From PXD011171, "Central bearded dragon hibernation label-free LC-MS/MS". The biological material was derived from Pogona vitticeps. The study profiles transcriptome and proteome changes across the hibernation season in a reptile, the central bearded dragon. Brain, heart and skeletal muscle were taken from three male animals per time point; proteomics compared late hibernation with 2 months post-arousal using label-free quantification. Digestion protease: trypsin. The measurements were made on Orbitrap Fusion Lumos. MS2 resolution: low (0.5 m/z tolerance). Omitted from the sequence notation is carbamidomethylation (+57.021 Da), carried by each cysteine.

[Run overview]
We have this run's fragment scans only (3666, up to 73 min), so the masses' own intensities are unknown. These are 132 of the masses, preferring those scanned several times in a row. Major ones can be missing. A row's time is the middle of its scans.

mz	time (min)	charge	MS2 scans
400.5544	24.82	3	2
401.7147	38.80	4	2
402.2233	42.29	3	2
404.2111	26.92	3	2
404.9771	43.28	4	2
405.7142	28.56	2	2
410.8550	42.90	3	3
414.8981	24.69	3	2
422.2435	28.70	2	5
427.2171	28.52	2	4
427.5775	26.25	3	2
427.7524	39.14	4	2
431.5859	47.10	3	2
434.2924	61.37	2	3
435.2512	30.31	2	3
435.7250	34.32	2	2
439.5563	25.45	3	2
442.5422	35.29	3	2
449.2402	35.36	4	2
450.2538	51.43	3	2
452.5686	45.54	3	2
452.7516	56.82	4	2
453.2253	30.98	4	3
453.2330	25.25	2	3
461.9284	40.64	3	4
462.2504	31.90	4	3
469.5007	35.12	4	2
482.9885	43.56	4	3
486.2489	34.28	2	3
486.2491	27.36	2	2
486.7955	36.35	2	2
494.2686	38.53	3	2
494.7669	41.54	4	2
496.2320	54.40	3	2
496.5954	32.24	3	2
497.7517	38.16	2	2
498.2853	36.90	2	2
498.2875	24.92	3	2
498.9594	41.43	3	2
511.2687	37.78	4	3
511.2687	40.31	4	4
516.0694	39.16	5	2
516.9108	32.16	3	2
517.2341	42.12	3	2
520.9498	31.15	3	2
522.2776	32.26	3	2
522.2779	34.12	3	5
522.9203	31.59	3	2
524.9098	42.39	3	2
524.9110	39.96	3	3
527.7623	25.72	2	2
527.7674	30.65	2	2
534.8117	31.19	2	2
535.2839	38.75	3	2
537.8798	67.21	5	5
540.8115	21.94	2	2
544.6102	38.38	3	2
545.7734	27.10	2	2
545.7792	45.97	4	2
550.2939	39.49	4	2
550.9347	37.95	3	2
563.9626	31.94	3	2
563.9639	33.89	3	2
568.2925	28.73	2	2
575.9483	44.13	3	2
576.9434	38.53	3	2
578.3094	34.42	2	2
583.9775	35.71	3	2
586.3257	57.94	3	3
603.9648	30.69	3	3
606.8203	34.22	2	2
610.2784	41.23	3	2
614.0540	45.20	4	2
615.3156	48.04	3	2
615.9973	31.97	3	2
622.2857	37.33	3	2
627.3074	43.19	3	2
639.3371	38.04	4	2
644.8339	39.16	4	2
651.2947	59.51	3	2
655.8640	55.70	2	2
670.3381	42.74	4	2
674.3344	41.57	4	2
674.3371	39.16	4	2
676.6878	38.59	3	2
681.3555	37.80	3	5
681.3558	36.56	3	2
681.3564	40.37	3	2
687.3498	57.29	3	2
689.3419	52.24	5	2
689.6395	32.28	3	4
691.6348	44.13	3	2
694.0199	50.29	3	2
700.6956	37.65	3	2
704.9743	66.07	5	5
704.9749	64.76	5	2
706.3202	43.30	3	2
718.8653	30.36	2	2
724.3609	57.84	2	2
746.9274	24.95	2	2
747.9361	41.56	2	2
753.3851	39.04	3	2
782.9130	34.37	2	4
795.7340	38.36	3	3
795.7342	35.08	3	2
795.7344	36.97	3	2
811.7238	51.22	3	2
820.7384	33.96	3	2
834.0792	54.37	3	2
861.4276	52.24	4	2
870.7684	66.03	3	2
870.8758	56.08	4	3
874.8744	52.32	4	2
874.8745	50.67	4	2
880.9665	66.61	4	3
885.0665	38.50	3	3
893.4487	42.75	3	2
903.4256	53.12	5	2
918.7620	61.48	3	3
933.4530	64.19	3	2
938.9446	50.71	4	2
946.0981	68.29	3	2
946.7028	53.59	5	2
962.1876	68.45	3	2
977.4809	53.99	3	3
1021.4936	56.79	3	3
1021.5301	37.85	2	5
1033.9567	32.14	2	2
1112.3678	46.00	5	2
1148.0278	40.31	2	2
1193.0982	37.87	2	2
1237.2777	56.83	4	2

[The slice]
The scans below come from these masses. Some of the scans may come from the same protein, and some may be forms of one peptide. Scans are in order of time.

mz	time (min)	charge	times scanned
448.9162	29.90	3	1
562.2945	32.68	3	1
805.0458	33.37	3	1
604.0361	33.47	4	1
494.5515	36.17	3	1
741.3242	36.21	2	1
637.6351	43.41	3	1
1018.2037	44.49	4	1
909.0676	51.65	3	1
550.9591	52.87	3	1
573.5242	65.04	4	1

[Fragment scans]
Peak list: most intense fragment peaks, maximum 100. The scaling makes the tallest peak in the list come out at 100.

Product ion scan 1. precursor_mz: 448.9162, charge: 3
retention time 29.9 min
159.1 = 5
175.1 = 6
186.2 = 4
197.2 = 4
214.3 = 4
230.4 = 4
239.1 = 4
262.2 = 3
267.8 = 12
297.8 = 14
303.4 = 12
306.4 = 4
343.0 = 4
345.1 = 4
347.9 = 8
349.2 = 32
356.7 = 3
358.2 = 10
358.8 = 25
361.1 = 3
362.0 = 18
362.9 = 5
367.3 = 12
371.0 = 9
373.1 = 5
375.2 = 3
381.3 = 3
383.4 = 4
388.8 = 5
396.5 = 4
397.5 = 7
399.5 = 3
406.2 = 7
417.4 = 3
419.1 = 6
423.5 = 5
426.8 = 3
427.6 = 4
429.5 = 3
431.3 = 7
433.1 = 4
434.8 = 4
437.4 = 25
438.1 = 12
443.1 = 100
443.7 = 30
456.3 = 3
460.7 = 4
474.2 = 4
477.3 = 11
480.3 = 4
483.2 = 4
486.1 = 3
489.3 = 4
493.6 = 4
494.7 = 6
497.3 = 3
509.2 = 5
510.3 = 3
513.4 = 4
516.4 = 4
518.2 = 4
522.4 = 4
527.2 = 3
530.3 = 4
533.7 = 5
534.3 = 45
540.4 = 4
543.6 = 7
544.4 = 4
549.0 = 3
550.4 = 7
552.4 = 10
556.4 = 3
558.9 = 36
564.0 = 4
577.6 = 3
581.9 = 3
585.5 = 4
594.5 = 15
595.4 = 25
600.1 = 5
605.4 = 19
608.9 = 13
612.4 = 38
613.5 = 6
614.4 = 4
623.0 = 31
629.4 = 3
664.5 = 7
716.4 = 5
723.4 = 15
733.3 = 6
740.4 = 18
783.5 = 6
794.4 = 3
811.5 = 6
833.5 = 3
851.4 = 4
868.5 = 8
Ion assignments: y2 262.2, y3 349.2, y4 477.3, y5 534.3, y5++ 267.8, y6 605.4, y6++ 303.4, y7 733.3, y7++ 367.3, y10++ 552.4, y11++ 608.9, b4 497.3, b5 612.4, b6 740.4, b6++ 371.0, b7 811.5, b8 868.5, y7-H2O++ 358.2, b5-NH3 595.4, b6-NH3 723.4, b6-H2O++ or b10+++ 362.0, prec-H2O+++ 443.1, b5 13C 613.5
Best candidate: QIRVDQAGKSSR
Conf.: 0.99
From: Cold-inducible RNA-binding protein-like (LOC110081132, A0A6J0U042)

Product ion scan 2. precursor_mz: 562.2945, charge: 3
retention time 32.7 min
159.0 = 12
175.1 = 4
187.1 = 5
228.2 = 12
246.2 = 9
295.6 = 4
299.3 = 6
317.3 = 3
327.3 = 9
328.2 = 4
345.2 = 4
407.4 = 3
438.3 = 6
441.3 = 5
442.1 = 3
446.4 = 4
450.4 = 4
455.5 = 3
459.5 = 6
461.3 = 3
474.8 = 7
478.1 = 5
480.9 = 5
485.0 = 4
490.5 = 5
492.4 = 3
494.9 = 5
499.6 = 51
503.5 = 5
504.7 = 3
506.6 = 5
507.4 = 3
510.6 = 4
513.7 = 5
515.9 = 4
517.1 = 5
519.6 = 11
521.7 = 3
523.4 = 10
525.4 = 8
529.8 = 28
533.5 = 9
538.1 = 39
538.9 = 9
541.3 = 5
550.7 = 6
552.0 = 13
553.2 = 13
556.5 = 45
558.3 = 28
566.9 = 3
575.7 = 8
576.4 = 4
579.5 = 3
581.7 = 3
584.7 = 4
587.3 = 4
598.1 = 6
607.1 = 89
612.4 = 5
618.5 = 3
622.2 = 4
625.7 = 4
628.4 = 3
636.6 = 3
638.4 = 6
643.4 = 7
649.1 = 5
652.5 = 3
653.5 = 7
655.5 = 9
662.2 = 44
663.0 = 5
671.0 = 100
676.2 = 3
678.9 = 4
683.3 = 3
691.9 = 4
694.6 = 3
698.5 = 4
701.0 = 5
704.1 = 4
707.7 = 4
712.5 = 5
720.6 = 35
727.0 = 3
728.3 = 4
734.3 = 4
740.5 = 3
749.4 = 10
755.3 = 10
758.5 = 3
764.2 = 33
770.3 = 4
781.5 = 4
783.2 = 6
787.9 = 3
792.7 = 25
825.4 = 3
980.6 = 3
Ion assignments: y1 175.1, y5 558.3, y6 655.5, y10++ 499.6, y12++ 607.1, y13++ 671.0, y14++ 720.6, y15++ 764.2, y16++ 792.7, b2 159.0, b3 246.2, b4 345.2, b3-H2O 228.2, b4-H2O or y10-H2O+++ 327.3
Best candidate: TGSVQTNPSGTPVAGRR
Conf.: 0.99
From: Regulating synaptic membrane exocytosis protein 2 isoform X41 (RIMS2, A0ABM5GCG5)

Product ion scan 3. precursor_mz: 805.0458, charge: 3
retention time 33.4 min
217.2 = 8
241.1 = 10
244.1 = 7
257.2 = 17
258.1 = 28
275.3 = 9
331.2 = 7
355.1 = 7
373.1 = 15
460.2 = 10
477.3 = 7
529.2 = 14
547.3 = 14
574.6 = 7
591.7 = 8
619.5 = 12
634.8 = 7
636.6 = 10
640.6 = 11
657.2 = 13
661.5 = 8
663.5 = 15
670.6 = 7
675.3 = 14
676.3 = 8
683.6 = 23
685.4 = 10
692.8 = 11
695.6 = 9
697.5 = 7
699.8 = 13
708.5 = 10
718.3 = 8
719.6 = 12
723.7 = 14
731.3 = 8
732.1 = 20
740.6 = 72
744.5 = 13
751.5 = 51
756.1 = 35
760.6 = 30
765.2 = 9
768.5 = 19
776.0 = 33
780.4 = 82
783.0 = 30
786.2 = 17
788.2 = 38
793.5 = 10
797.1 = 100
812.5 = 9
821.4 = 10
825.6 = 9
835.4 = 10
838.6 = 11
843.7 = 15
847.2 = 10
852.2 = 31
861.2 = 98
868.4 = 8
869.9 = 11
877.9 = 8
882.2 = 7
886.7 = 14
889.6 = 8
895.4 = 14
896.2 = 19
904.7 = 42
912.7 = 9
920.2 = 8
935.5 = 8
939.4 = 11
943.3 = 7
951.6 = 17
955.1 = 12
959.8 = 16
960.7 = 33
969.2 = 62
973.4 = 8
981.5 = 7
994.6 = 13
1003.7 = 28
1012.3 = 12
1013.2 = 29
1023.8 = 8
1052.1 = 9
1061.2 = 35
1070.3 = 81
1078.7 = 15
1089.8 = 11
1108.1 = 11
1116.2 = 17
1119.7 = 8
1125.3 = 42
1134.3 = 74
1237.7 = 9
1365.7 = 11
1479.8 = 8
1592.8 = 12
Ion assignments: y2 275.3, y4 477.3, y7 821.4, y16++ 935.5, y20+++ 776.0, b7 768.5, b11 1237.7, b11++ 619.5, b12 1365.7, b12++ 683.6, b13 1479.8, b13++ 740.6, b14 1592.8, b14++ 797.1, b15++ 861.2, b15+++ 574.6, b16++ 904.7, b17++ 969.2, b19++ 1070.3, b20++ 1134.3, y2-H2O 257.2, y2-NH3 258.1, y3-NH3 373.1, y4-NH3 460.2, b7-NH3 751.5, b13-H2O++ 731.3, b14-H2O++ 788.2, b16-H2O++ 895.4, b18-H2O++ 1003.7, b19-H2O++ 1061.2, b20-H2O++ 1125.3
Best candidate: SLKSKHSPNEEQNIQSESDQQ
Conf.: 0.99
From: Protein farnesyltransferase/geranylgeranyltransferase type-1 subunit alpha (FNTA, A0A6J0U8E7)

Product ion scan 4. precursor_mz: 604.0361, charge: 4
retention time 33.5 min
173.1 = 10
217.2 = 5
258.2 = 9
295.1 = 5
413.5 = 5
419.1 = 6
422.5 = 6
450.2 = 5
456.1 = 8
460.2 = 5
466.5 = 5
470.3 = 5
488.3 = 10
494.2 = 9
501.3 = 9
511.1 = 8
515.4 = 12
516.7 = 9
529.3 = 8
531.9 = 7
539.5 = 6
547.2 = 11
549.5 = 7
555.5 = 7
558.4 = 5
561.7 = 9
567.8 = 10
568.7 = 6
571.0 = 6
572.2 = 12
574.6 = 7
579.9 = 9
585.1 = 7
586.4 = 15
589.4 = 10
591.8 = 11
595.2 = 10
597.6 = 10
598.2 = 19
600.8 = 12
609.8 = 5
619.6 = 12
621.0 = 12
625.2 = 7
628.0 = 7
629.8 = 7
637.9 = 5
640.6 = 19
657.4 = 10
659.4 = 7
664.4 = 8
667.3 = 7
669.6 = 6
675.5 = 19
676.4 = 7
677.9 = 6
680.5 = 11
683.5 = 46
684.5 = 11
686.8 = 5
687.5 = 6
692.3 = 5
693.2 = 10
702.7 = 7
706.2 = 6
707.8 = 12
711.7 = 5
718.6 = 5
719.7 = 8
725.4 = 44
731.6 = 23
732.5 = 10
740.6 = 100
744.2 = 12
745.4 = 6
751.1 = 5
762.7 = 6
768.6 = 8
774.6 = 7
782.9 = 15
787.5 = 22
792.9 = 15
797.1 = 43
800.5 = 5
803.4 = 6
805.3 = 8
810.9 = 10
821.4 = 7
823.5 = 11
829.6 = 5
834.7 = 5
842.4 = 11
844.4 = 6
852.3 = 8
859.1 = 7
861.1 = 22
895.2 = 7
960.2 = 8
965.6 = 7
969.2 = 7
The same neutral mass as scan 3, at another charge and at about the same time. The peaks in common include scan 3's b7, b11++, b12++, b13++, b14++, b15++ and y7.
Ion assignments: y6 693.2, y7 821.4, b7 768.6, b11++ 619.6, b12++ 683.5, b13++ 740.6, b13+++ 494.2, b14++ 797.1, b15++ 861.1, y2-NH3 258.2, a2 173.1
Best candidate: SLKSKHSPNEEQNIQSESDQQ
Conf.: 0.90
From: Protein farnesyltransferase/geranylgeranyltransferase type-1 subunit alpha (FNTA, A0A6J0U8E7)

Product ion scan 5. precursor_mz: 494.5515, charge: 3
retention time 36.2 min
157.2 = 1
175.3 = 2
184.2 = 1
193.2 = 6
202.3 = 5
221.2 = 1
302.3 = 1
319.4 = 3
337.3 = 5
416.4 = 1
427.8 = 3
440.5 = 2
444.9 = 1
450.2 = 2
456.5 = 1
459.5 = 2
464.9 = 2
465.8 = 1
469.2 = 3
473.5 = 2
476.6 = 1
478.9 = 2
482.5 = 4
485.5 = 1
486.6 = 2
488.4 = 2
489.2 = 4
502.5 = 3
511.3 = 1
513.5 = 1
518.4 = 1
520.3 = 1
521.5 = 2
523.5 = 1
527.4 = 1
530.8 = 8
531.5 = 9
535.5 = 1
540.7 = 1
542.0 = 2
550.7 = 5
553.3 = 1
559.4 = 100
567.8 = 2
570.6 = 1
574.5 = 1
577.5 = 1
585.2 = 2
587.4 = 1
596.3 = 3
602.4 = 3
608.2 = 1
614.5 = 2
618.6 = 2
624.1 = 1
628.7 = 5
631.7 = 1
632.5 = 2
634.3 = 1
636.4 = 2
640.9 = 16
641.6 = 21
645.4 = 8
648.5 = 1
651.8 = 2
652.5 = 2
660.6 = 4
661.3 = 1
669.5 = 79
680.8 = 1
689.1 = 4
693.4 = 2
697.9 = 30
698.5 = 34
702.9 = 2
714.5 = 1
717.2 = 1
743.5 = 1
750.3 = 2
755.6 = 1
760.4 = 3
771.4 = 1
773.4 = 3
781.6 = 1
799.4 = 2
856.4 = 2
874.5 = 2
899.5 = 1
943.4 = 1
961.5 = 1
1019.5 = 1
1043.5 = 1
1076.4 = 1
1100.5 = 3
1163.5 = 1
Ion assignments: y1 175.3, y3 319.4, y4 482.5, y5 645.4, y6 760.4, y8++ 502.5, y9++ 530.8, y10++ 559.4, y11++ 640.9, y11+++ 427.8, y12++ 669.5, y13++ 697.9, b3 202.3, y12-H2O++ 660.6, y13-H2O++ 689.1, a4 337.3
Best candidate: SGGYGGSRDYYGSR
Conf.: 0.99
From: Cold-inducible RNA-binding protein-like (LOC110081132, A0A6J0U042)

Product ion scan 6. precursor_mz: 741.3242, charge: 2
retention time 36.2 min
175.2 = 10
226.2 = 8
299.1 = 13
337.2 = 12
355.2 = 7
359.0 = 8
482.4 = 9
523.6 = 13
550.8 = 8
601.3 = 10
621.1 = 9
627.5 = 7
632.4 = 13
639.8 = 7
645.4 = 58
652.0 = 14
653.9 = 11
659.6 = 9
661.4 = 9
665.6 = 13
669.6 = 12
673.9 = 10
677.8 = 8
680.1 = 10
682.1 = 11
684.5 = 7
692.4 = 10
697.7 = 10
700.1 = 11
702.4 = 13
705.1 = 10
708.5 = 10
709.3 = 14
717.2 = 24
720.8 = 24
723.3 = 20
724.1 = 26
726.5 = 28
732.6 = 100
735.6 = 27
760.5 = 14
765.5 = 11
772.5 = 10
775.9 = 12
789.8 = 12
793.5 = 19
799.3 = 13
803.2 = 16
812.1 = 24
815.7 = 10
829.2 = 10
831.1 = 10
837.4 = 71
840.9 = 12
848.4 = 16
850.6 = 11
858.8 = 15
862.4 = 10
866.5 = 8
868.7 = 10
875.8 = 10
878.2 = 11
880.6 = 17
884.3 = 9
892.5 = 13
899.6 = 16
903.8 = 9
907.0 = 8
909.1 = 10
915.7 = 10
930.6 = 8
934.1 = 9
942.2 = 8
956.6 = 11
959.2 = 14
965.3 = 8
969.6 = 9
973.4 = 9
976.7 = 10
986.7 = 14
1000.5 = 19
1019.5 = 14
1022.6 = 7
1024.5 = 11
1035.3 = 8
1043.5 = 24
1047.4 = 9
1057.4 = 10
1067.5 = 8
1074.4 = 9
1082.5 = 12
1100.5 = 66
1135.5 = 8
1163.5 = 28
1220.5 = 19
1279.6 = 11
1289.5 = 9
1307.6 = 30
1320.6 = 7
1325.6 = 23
The same neutral mass as scan 5, at another charge and at about the same time. Recurring here: scan 5's y1, y4, y5, y6 and y12++.
Ion assignments: y1 175.2, y4 482.4, y5 645.4, y6 760.5, y12++ 669.6, b9 837.4, b10 1000.5, b11 1163.5, b12 1220.5, b13 1307.6, y5-H2O 627.5, y9-NH3 1043.5, y10-NH3 1100.5, y12-NH3 1320.6, b13-H2O 1289.5, a4 337.2, prec-H2O++ 732.6
Best candidate: SGGYGGSRDYYGSR
Conf.: 0.99
From: Cold-inducible RNA-binding protein-like (LOC110081132, A0A6J0U042)

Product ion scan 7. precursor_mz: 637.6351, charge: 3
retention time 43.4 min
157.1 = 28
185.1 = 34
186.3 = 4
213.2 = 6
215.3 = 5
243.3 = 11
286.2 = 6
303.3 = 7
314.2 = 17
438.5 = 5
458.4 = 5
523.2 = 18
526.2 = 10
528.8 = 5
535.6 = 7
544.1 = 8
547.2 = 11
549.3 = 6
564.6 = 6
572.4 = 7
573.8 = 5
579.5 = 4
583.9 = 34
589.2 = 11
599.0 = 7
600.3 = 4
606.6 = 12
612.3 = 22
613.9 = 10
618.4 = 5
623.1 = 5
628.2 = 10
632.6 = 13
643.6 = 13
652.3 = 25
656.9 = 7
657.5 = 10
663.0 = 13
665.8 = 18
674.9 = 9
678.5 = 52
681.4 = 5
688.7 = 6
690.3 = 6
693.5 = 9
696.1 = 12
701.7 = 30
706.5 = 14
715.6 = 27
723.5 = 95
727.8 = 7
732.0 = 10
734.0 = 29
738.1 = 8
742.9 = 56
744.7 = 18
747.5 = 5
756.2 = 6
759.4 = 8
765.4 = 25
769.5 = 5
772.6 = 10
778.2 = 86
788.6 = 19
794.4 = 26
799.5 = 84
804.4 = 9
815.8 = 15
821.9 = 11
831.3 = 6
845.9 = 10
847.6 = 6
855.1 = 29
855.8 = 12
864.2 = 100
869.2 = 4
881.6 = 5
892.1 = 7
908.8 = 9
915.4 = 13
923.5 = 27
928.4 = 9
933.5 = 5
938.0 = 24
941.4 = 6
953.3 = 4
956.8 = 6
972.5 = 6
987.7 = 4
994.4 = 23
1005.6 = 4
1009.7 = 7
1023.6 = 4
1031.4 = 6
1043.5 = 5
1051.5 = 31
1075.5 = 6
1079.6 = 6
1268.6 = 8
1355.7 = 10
Ion assignments: y2 303.3, y4 523.2, y5 652.3, y7 794.4, y8 923.5, y9 1051.5, y9++ 526.2, y10++ 606.6, y11 1268.6, y12 1355.7, y12++ 678.5, y13++ 742.9, y14++ 799.5, y15++ 864.2, b2 185.1, b3 314.2, b14++ 723.5, y13-H2O++ 734.0, y15-H2O++ 855.1, a2 or y1-H2O 157.1
Best candidate: ALELESGCKEAAEGYQR
Conf.: 0.99
From: Stress-induced-phosphoprotein 1 (STIP1, A0ABM5F4K1)

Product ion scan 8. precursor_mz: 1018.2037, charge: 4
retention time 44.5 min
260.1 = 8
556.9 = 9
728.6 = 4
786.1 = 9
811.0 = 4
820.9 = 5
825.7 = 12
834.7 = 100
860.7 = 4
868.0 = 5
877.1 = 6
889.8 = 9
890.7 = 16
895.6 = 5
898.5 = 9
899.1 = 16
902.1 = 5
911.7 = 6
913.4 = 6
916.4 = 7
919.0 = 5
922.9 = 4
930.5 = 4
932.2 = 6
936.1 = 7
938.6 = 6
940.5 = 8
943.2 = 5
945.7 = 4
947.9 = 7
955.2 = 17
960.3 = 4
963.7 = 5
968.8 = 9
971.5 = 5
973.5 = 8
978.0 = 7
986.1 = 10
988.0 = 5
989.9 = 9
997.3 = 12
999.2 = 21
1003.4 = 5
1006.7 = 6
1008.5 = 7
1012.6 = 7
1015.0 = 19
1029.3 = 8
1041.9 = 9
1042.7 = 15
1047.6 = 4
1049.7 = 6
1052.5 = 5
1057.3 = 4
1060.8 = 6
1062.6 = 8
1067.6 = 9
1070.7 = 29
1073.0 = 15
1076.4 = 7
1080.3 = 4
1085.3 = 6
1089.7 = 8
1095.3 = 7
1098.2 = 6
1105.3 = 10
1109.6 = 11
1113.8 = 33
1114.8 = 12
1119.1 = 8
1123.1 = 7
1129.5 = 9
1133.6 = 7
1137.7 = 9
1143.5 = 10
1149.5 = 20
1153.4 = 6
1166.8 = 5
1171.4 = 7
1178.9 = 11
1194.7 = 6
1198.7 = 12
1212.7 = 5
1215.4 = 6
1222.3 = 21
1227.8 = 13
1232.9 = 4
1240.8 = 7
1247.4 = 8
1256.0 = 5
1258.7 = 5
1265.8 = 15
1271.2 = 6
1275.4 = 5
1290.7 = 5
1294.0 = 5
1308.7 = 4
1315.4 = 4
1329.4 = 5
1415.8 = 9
Ion assignments: y8 971.5, y10 1129.5, y11 1258.7, y15++ 834.7, y16++ 898.5, y17++ 955.2, y19++ 1041.9, y20++ 1070.7, y21++ 1113.8, y22++ 1178.9, y23++ 1222.3, y24++ 1265.8, y27++ 1415.8, y32+++ 1149.5, b3 260.1, y21-H2O++ 1105.3, y14++ or y22+++ 786.1
Best candidate: SGDMSFTQEEKGNESSESGSSLQPPNTESAQDVNRSPR
Conf.: 0.99
From: MAP kinase-activating death domain protein (MADD, A0A6J0U2U9)

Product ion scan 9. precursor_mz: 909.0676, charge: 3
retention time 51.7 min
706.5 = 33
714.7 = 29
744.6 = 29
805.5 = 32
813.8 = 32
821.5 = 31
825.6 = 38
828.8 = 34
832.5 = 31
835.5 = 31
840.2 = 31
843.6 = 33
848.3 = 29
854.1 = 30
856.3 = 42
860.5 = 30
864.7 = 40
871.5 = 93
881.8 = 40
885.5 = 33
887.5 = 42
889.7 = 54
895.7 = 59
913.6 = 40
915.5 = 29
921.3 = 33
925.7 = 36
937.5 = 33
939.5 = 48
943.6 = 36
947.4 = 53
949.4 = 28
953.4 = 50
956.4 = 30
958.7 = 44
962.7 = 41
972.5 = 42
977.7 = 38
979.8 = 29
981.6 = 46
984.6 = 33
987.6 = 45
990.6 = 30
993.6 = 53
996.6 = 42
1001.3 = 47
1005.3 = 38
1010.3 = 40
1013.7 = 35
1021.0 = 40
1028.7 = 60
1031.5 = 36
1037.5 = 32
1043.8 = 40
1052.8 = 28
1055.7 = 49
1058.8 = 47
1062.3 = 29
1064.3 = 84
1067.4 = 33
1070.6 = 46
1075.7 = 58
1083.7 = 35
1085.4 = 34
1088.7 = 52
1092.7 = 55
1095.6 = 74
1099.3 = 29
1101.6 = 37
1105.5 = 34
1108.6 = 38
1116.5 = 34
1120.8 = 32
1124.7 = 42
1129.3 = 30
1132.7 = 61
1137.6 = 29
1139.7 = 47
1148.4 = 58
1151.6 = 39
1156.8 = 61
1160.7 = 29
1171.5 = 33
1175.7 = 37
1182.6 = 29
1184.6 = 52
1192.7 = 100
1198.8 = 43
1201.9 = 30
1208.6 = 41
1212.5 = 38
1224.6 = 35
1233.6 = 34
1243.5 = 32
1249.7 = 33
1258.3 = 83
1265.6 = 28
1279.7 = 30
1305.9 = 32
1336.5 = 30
Ion assignments: y6 706.5, y7 821.5, y10 1212.5, y17++ 1028.7, y20++ 1192.7, y21++ 1258.3, b11 1243.5, b15++ 887.5, b19++ 1132.7
Best candidate: LPMAQENDDTQNRPYMDEDMLAK
Conf.: 0.99
From: Secretogranin-2 (SCG2, A0A6J0TRH9)

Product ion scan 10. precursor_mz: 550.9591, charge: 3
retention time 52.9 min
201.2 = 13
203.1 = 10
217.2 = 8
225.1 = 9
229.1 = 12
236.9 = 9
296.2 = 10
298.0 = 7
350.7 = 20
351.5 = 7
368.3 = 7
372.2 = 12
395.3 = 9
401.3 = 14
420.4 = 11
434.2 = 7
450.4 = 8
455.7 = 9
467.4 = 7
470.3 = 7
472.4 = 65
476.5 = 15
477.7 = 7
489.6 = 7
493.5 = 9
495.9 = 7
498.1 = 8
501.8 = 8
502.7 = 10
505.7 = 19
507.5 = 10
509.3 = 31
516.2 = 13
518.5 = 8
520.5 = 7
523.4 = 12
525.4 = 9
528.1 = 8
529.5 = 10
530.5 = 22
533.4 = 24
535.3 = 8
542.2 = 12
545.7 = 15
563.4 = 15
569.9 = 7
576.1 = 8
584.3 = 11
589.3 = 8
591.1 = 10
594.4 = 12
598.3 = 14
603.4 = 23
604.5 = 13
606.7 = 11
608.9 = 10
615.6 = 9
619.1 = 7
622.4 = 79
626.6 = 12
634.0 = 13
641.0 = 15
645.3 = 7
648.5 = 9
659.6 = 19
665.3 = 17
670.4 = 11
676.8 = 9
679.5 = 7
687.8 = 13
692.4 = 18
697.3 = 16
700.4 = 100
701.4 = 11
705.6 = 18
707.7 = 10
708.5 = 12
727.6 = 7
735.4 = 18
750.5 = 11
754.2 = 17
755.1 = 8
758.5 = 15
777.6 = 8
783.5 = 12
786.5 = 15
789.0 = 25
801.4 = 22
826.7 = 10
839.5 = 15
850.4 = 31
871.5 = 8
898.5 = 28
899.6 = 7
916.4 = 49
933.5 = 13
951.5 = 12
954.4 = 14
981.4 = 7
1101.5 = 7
Ion assignments: y4 472.4, y4++ 236.9, y5 603.4, y6 700.4, y7 801.4, y7++ 401.3, y8 916.4, b2 225.1, b3 296.2, b4 395.3, b5 509.3, b6 622.4, b7 735.4, b7++ 368.3, b8 850.4, b9 951.5, b9++ 476.5, b9-H2O++ 467.4, b13-H2O++ 679.5, a6 594.4, y6 13C 701.4
Best candidate: SHAVNLLDTPMPVTR
Conf.: 0.99
From: Dynamin-1-like protein (LOC110089196, A0A6J0V4F2)

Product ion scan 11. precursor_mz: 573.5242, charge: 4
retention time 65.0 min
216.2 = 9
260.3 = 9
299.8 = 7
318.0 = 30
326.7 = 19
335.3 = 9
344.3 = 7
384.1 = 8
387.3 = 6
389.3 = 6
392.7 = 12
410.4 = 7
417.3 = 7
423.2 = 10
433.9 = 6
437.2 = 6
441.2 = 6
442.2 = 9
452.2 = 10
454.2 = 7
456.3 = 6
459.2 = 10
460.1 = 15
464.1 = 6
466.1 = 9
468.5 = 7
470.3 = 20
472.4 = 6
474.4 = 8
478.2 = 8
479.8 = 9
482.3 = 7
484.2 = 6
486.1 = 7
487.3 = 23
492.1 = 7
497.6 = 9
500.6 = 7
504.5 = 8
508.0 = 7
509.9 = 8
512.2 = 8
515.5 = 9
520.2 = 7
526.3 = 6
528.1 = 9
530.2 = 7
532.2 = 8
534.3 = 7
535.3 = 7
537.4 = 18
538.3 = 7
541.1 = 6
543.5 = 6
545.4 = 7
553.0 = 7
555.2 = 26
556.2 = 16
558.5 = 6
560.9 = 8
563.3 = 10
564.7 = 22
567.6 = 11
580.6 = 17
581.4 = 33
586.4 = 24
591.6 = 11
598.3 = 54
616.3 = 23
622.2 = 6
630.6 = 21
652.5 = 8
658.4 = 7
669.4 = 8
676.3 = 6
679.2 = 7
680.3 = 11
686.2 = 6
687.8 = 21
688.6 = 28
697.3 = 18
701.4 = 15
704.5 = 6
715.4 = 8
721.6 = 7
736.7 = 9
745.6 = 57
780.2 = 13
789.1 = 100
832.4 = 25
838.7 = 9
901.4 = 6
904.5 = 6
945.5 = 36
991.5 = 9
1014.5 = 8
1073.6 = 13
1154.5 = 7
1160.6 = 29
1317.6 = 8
Ion assignments: y2 260.3, y3 423.2, y4 586.4, y5 701.4, y6 832.4, y7 945.5, y8 1073.6, y8++ 537.4, y9 1160.6, y10++ 630.6, y11++ 687.8, y12++ 745.6, y12+++ 497.6, y13++ 789.1, y14++ 838.7, b5 616.3, b6 715.4, b5-H2O 598.3, b6-H2O 697.3, b8++ or y11+++ 459.2
Best candidate: EDKDQVSDDVSKLMDYYLK
Conf.: 0.99
From: Secretogranin-2 (SCG2, A0A6J0TRH9)

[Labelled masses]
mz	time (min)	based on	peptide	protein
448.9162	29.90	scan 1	QIRVDQAGKSSR	Cold-inducible RNA-binding protein-like (A0A6J0U042)
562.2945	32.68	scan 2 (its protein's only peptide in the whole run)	TGSVQTNPSGTPVAGRR	RIMS2 (rests on one peptide)
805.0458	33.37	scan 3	SLKSKHSPNEEQNIQSESDQQ	FNTA
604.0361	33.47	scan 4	SLKSKHSPNEEQNIQSESDQQ	FNTA
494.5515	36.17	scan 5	SGGYGGSRDYYGSR	Cold-inducible RNA-binding protein-like (A0A6J0U042)
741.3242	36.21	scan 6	SGGYGGSRDYYGSR	Cold-inducible RNA-binding protein-like (A0A6J0U042)
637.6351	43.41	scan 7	ALELESGCKEAAEGYQR	STIP1
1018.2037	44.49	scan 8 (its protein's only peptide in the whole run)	SGDMSFTQEEKGNESSESGSSLQPPNTESAQDVNRSPR	MADD (rests on one peptide)
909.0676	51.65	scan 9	LPMAQENDDTQNRPYMDEDMLAK	SCG2
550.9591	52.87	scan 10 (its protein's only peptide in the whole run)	SHAVNLLDTPMPVTR	Dynamin-1-like protein (A0A6J0V4F2) (rests on one peptide)
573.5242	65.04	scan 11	EDKDQVSDDVSKLMDYYLK	SCG2

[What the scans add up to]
- Scans 1, 5 and 6: 2 peptides of Cold-inducible RNA-binding protein-like (LOC110081132, A0A6J0U042). These scans cover residues 76-87 and 115-128 of its 148 residues.
- Scans 9 and 11: 2 peptides of Secretogranin-2 (SCG2, A0A6J0TRH9). These scans cover residues 303-321 and 566-588 of its 613 residues.